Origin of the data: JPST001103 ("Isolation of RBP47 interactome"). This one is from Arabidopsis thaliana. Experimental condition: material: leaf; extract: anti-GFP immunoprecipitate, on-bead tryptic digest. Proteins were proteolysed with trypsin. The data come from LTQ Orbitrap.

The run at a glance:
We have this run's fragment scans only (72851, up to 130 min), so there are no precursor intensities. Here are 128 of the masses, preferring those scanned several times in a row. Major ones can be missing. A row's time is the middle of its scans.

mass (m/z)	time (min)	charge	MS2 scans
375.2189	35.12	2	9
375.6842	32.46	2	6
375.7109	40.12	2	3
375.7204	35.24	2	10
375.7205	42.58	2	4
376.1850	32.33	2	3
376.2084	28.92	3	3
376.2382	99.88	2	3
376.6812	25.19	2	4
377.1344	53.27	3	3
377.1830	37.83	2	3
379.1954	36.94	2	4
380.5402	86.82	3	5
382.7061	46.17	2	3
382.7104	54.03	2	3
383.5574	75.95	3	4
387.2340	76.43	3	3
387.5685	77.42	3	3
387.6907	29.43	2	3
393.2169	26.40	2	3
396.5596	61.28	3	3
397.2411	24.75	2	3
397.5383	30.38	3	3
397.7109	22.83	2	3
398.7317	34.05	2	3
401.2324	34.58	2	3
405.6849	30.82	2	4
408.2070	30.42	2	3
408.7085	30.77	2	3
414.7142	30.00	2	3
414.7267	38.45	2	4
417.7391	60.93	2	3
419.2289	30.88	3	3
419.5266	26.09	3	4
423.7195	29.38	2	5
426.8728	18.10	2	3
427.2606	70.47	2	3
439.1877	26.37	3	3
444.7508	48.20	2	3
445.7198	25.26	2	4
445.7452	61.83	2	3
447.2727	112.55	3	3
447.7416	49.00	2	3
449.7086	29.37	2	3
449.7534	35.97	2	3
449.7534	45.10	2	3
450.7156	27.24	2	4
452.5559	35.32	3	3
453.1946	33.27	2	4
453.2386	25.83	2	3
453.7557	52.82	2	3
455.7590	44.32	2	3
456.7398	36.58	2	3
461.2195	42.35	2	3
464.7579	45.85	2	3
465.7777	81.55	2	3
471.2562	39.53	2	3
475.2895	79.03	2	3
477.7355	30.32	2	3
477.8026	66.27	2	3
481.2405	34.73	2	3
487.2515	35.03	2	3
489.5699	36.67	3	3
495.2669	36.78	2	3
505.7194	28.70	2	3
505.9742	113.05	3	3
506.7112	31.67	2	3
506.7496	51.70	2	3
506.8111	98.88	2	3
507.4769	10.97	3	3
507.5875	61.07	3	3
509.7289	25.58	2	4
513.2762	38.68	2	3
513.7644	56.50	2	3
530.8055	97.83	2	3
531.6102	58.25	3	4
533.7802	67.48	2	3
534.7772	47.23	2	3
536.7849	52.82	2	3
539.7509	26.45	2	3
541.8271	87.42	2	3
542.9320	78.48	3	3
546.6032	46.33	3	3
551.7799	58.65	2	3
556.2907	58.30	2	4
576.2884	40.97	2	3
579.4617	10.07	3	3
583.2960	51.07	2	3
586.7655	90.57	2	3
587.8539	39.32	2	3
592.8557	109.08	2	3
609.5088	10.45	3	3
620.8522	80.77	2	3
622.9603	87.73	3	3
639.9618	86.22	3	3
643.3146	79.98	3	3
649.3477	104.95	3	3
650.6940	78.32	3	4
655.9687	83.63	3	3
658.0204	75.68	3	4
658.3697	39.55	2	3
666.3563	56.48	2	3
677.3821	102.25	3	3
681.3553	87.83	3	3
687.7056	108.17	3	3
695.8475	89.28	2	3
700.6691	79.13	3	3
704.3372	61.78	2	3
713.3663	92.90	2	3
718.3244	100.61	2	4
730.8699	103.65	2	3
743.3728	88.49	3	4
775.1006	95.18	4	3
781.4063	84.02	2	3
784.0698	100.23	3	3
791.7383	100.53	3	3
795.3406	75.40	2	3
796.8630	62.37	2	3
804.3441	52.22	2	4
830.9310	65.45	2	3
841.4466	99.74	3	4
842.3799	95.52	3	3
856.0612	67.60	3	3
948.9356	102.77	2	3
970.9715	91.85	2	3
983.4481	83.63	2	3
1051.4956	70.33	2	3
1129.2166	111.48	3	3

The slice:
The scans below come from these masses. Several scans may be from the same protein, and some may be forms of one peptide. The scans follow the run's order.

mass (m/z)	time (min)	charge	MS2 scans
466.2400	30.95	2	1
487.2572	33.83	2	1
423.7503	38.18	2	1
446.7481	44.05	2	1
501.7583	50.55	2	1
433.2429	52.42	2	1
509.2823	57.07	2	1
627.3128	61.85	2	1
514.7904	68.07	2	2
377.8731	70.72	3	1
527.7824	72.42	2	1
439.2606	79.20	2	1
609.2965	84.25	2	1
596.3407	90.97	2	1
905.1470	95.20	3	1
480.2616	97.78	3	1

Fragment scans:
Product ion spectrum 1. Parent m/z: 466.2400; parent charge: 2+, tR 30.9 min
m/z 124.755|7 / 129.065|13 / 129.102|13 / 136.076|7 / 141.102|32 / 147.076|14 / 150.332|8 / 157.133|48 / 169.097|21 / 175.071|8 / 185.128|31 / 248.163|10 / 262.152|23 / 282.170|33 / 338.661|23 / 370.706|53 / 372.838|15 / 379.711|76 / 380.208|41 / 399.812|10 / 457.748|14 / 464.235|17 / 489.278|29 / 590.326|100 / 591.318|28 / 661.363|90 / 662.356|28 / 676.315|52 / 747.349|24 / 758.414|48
Peak labels: 248.163 is y2 +TK | 464.235 is y4 +SE | 676.315 is y6 +PD | 338.661 is y6^2 | 747.349 is y7 +A | 185.128 is b2 +AL | 129.102 is y1-18 | 157.133 is a2
Ranking:
1) ALAPDSETK [0.98]
From: YTH domain-containing protein ECT3 (ECT3, F4K1Z0)

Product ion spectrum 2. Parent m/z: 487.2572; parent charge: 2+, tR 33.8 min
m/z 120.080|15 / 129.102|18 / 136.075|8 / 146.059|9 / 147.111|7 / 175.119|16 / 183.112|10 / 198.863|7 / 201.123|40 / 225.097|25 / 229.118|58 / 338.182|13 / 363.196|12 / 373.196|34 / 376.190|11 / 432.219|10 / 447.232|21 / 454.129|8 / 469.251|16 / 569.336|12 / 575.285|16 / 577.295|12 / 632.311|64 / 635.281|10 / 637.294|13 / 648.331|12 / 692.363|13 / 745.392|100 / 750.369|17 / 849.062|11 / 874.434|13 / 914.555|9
Peak labels: 175.119 is y1 +R | 376.190 is y3 +SN | 447.232 is y4 +A | 575.285 is y5 +Q | 632.311 is y6 +G | 745.392 is y7 +L | 373.196 is y7^2 | 874.434 is y8 +E | 229.118 is b2 +VE | 201.123 is a2
Ranking:
1) VELGQASNR [0.99]
From: hypothetical protein (At5g55670, A0A654GBI9)

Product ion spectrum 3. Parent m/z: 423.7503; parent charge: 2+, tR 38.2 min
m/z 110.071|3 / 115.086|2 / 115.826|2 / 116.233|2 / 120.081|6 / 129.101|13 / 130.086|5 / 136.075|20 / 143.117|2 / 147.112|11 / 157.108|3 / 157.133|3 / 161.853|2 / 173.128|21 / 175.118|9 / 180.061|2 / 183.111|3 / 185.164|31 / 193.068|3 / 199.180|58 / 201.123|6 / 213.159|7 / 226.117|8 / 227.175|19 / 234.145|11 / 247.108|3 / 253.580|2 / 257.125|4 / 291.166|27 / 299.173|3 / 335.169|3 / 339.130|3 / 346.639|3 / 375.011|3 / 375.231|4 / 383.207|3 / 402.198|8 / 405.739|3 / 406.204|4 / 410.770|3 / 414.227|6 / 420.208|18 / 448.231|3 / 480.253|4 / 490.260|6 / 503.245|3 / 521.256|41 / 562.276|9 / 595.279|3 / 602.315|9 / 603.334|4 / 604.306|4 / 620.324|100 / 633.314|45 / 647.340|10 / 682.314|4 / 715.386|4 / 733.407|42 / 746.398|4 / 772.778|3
Peak labels: 147.112 is y1 +K | 234.145 is y2 +S | 291.166 is y3 +G | 420.208 is y4 +E | 521.256 is y5 +T | 620.324 is y6 +V | 733.407 is y7 +L | 227.175 is b2 +IL | 129.101 is y1-18 | 130.086 is y1-17 | 402.198 is y4-18 | 503.245 is y5-18 | 602.315 is y6-18 | 199.180 is a2 | 173.128 is int. VT-28 | 183.111 is int. VT-18 | 185.164 is int. LV-28 | 201.123 is int. VT | 213.159 is int. LV
Ranking:
1) ILVTEGSK [0.99]
From: Dihydrolipoyllysine-residue acetyltransferase component 1 of pyruvate dehydrogenase complex, mitochondrial (LTA3, Q0WQF7)

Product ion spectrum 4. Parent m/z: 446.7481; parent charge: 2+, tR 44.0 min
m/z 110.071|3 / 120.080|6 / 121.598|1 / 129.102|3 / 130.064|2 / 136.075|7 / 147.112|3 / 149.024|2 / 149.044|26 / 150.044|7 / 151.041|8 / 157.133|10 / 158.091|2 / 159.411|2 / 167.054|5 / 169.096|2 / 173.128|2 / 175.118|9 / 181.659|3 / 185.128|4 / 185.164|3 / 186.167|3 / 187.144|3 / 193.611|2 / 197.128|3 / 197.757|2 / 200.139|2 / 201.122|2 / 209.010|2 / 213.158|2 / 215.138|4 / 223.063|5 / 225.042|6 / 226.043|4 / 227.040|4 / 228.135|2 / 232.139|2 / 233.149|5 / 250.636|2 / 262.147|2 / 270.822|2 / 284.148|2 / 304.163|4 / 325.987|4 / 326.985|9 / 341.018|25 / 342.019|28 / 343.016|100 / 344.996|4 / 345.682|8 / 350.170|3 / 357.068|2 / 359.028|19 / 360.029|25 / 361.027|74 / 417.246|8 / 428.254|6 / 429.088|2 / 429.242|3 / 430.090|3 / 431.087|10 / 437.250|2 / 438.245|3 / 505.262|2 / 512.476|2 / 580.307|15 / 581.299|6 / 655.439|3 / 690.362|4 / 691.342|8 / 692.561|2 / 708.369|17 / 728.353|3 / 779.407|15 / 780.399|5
Peak labels: 175.118 is y1 +R | 304.163 is y2 +E | 417.246 is y3 +I | 580.307 is y4 +Y | 708.369 is y5 +Q | 779.407 is y6 +A | 185.128 is b2 +LA | 158.091 is y1-17 | 690.362 is y5-18 | 691.342 is y5-17 | 345.682 is y5-18^2 | 157.133 is a2 | 136.075 is imm Y
Ranking:
1) LAQYIER [0.99]
From: Alpha-glucan phosphorylase 2, cytosolic (PHS2, Q9SD76)

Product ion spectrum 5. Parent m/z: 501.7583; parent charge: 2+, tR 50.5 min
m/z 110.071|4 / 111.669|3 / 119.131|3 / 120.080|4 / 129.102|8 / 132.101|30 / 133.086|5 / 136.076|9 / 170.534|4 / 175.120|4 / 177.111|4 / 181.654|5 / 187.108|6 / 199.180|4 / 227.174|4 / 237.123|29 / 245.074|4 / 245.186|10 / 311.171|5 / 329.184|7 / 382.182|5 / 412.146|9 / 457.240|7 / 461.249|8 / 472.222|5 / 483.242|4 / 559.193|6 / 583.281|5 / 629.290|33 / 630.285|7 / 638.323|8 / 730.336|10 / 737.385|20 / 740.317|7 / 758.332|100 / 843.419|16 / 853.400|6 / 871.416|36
Peak labels: 132.101 is y1 +L | 245.186 is y2 +L | 329.184 is b3 +KAE | 457.240 is b5 +AG | 629.290 is b7 +GD | 758.332 is b8 +E | 871.416 is b9 +L | 227.174 is y2-18 | 311.171 is b3-18 | 740.317 is b8-18 | 853.400 is b9-18 | 730.336 is a8 | 843.419 is a9
Ranking:
1) KAEAGGDELL [0.99]
From: Small ribosomal subunit protein uS17c (RPS17, P16180)

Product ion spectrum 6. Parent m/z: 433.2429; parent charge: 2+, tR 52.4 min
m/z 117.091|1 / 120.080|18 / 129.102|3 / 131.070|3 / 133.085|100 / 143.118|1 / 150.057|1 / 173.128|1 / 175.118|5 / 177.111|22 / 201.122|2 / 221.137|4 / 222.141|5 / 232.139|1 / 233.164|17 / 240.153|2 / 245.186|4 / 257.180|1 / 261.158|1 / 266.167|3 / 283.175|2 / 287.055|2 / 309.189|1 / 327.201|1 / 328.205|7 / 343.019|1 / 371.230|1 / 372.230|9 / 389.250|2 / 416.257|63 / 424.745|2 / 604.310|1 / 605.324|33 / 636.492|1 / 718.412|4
Peak labels: 389.250 is y3 +KNK | 718.412 is y6 +LSE | 261.158 is b2 +FL | 605.324 is b5 +SEK | 129.102 is y1-18 | 372.230 is y3-17 | 233.164 is a2 | 120.080 is imm F
Ranking:
1) FLSEKNK [0.55]
From: No apical meristem-associated C-terminal domain-containing protein (Q9LH62), if the peptide is right

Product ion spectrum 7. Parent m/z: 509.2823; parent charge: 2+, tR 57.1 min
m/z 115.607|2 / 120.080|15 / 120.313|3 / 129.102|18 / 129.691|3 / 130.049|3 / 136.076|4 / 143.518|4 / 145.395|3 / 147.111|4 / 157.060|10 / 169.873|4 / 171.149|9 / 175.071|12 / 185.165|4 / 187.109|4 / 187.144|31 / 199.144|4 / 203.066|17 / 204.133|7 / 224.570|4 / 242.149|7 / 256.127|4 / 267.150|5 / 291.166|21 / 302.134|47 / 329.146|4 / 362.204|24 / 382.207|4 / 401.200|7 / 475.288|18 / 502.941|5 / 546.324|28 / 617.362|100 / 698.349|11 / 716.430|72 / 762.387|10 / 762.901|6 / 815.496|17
Peak labels: 147.111 is y1 +K | 204.133 is y2 +G | 291.166 is y3 +S | 362.204 is y4 +A | 475.288 is y5 +I | 546.324 is y6 +A | 617.362 is y7 +A | 716.430 is y8 +V | 815.496 is y9 +V | 203.066 is b2 +SD | 302.134 is b3 +V | 401.200 is b4 +V | 129.102 is y1-18 | 187.109 is y2-17 | 175.071 is a2 | 171.149 is int. VV-28 | 199.144 is int. VV | 242.149 is int. VAA
Ranking:
1) SDVVAAIASGK [0.99]
From: Dihydrolipoyllysine-residue acetyltransferase component 1 of pyruvate dehydrogenase complex, mitochondrial (LTA3, Q0WQF7)

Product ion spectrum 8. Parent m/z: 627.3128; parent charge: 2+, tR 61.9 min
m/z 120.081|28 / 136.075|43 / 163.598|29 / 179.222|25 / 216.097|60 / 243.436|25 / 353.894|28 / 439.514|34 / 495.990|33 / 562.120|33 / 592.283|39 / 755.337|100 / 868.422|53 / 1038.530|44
Peak labels: 592.283 is y5 | 755.337 is y6 +Y | 868.422 is y7 +I | 1038.530 is y9 +GL | 216.097 is b2 +NT | 136.075 is imm Y
Ranking:
1) NTGLIYANEMK [0.60]
2) NTGIIYANEMK [0.25]
The sequence fits with Ile and with Leu.
From: 25S rRNA (cytosine-C(5))-methyltransferase NOP2A (NOP2A, Q9FG73) (or a close relative)

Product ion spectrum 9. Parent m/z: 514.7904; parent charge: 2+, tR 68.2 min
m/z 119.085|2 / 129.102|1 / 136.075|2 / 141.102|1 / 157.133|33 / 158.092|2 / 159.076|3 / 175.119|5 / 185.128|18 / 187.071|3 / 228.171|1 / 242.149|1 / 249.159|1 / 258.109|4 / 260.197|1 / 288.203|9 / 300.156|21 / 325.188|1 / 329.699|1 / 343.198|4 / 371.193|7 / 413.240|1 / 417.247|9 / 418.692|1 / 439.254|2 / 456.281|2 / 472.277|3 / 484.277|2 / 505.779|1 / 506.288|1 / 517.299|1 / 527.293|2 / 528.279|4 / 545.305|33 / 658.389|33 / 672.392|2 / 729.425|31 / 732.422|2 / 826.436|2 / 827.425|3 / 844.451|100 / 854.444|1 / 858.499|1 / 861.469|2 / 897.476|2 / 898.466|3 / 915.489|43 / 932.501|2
Peak labels: 175.119 is y1 +R | 288.203 is y2 +L | 417.247 is y3 +E | 545.305 is y4 +Q | 658.389 is y5 +L | 329.699 is y5^2 | 915.489 is y7 +EQ | 371.193 is b3 +LEQ | 484.277 is b4 +L | 158.092 is y1-17 | 527.293 is y4-18 | 528.279 is y4-17 | 897.476 is y7-18 | 898.466 is y7-17 | 343.198 is a3 | 456.281 is a4
Ranking:
1) LEQLQELR [0.99]
From: Receptor-like protein 45 (RLP45, F4J9A8)

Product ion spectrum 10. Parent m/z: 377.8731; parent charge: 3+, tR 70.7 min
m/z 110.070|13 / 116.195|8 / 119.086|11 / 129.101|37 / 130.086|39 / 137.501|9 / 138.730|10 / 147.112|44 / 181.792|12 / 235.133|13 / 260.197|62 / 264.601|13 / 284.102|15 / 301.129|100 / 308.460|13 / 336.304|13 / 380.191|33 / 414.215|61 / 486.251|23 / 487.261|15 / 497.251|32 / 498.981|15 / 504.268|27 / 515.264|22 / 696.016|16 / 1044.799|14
Peak labels: 147.112 is y1 +K | 260.197 is y2 +L | 504.268 is y4 +ED | 301.129 is b2 +YH | 414.215 is b3 +L | 515.264 is b4 +T | 129.101 is y1-18 | 130.086 is y1-17 | 486.251 is y4-18 | 497.251 is b4-18 | 110.070 is imm H
Ranking:
1) YHLTIEDLK [0.99]

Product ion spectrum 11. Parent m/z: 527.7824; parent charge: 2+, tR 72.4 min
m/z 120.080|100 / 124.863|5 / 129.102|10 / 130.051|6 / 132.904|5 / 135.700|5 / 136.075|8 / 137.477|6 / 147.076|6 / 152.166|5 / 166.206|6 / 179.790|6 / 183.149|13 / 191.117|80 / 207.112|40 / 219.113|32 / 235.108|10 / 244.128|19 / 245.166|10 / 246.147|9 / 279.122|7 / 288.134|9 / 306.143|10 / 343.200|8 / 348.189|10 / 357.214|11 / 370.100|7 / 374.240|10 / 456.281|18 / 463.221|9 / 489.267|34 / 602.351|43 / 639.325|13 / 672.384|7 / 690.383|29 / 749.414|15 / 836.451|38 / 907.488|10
Peak labels: 147.076 is y1 +Q | 246.147 is y2 +V | 374.240 is y3 +K | 489.267 is y4 +D | 602.351 is y5 +I | 749.414 is y6 +F | 836.451 is y7 +S | 907.488 is y8 +A | 219.113 is b2 +FA | 306.143 is b3 +S | 130.051 is y1-17 | 357.214 is y3-17 | 288.134 is b3-18 | 191.117 is a2 | 207.112 is int. SF-28 | 235.108 is int. SF | 244.128 is int. DK | 343.200 is int. DKV | 348.189 is int. SFI | 456.281 is int. IDKV | 463.221 is int. SFID | 120.080 is imm F
Ranking:
1) FASFIDKVQ [0.99]

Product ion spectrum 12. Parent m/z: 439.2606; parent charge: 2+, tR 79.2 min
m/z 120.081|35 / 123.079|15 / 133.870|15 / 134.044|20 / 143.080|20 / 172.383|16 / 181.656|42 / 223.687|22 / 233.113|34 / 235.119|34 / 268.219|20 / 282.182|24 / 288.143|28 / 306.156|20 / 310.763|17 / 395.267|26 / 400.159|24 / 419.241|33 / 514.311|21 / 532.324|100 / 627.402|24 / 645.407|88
Peak labels: 134.044 is y1 +D | 233.113 is y2 +V | 235.119 is b2 +HP | 306.156 is b3 +A | 419.241 is b4 +L | 532.324 is b5 +L | 645.407 is b6 +L | 288.143 is b3-18 | 514.311 is b5-18 | 627.402 is b6-18 | 282.182 is int. PAL | 395.267 is int. PALL
Ranking:
1) HPALLLVD [0.99]
From: Serine--glyoxylate aminotransferase (AGT1, Q56YA5)

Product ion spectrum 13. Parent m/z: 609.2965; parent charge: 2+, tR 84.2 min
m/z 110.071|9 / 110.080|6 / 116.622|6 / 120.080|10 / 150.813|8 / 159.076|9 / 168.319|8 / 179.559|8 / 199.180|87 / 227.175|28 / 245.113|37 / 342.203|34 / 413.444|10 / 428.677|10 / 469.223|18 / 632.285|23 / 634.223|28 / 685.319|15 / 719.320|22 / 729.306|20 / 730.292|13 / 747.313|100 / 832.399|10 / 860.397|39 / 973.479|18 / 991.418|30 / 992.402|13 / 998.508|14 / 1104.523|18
Peak labels: 245.113 is y2 +PE | 991.418 is y8 | 227.175 is b2 +IL | 342.203 is b3 +D | 860.397 is b7 | 973.479 is b8 +L | 199.180 is a2 | 832.399 is a7 | 469.223 is int. MSHL | 110.071 is imm H
Ranking:
1) ILDYMSHLPE [0.99]
From: Catalase-3 (CAT3, Q42547)

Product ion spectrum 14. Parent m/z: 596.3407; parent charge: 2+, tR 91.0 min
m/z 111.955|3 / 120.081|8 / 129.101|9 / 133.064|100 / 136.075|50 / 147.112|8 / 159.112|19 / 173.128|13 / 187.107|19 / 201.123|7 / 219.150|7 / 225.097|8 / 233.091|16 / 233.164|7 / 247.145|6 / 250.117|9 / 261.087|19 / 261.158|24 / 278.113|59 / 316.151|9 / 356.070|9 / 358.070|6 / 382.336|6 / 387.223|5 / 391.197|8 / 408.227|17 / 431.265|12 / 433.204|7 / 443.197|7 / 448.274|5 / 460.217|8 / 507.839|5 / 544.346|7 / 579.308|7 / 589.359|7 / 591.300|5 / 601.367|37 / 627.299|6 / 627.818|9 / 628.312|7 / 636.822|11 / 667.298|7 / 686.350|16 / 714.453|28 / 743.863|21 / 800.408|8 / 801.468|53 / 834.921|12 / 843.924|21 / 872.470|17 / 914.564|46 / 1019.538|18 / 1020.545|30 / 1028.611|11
Peak labels: 147.112 is y1 +K | 261.158 is y2 +N | 431.265 is y4 +GL | 544.346 is y5 +L | 601.367 is y6 +G | 714.453 is y7 +L | 914.564 is y9 +LS | 1028.611 is y10 +N | 278.113 is b2 +YN | 391.197 is b3 +L | 129.101 is y1-18 | 261.087 is b2-17 | 460.217 is b4-18 | 250.117 is a2 | 173.128 is int. LS-28 | 201.123 is int. LS | 136.075 is imm Y
Ranking:
1) YNLSLGLGLNK [0.99]
From: Serine--glyoxylate aminotransferase (AGT1, Q56YA5)

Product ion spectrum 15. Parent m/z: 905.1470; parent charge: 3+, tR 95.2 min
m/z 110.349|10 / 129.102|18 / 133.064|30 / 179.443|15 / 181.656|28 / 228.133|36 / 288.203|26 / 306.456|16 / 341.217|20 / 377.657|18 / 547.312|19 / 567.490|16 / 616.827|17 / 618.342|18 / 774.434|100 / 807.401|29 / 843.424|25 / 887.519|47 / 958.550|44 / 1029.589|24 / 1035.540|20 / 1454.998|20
Peak labels: 547.312 is y5 | 618.342 is y6 +A | 774.434 is y8 +GV | 887.519 is y9 +L | 958.550 is y10 +A | 1029.589 is y11 +A | 228.133 is b2 +IN | 341.217 is b3 +L | 807.401 is b15^2 | 129.102 is y1-18
Ranking:
1) INLVKPQESTTASEDAAALGVAAEVTK [0.90]
From: YTH domain-containing protein ECT3 (ECT3, F4K1Z0)

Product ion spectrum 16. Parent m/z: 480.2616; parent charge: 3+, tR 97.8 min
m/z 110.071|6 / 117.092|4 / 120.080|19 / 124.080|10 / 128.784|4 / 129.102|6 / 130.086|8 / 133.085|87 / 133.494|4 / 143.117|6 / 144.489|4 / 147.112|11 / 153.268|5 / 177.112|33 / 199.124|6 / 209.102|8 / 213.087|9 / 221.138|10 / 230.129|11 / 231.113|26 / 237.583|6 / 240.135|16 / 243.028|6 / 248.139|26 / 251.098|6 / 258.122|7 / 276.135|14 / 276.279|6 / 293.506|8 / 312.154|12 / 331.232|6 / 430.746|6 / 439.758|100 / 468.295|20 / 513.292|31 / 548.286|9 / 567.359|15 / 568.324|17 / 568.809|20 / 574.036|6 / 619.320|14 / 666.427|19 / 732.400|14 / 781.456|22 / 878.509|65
Peak labels: 147.112 is y1 +K | 331.232 is y3 +AL | 468.295 is y4 +H | 567.359 is y5 +V | 666.427 is y6 +V | 781.456 is y7 +D | 878.509 is y8 +P | 439.758 is y8^2 | 513.292 is y9^2 +F | 129.102 is y1-18 | 130.086 is y1-17 | 568.809 is y10-17^2 | 209.102 is int. HA | 213.087 is int. PD | 248.139 is int. QF-28 | 276.135 is int. QF | 312.154 is int. PDV | 619.320 is int. PDVVHA | 110.071 is imm H | 120.080 is imm F
Ranking:
1) DGIQFPDVVHALK [0.99]
From: Catalase-3 (CAT3, Q42547)

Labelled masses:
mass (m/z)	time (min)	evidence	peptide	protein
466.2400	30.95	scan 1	ALAPDSETK	ECT3
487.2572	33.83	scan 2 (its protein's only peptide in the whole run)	VELGQASNR	hypothetical protein (A0A654GBI9) (rests on one peptide)
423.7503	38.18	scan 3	ILVTEGSK	LTA3
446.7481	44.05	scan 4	LAQYIER	PHS2
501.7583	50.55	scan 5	KAEAGGDELL	RPS17
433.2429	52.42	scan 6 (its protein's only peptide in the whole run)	FLSEKNK (uncertain)	No apical meristem-associated C-terminal domain-containing protein (Q9LH62), if the peptide is right (rests on one peptide)
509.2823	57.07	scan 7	SDVVAAIASGK	LTA3
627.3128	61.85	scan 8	NTGLIYANEMK (I or L uncertain)	NOP2A (or a close relative)
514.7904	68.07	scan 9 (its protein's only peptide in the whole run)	LEQLQELR	RLP45 (rests on one peptide)
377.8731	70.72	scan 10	YHLTIEDLK	-
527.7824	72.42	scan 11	FASFIDKVQ	-
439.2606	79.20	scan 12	HPALLLVD	AGT1
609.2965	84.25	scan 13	ILDYMSHLPE	CAT3
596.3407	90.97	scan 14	YNLSLGLGLNK	AGT1
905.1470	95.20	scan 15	INLVKPQESTTASEDAAALGVAAEVTK	ECT3
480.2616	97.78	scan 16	DGIQFPDVVHALK	CAT3

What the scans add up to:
- Scans 1 and 15: 2 peptides of YTH domain-containing protein ECT3 (ECT3, F4K1Z0). These scans cover residues 22-30 and 448-474 of its 495 residues.
- Scans 3 and 7: 2 peptides of Dihydrolipoyllysine-residue acetyltransferase component 1 of pyruvate dehydrogenase complex, mitochondrial (LTA3, Q0WQF7). These scans cover residues 142-149 and 361-371 of its 637 residues.
- Scans 12 and 14: 2 peptides of Serine--glyoxylate aminotransferase (AGT1, Q56YA5). These scans cover residues 168-175 and 330-340 of its 401 residues.
- Scans 13 and 16: 2 peptides of Catalase-3 (CAT3, Q42547). These scans cover residues 147-159 and 172-181 of its 492 residues.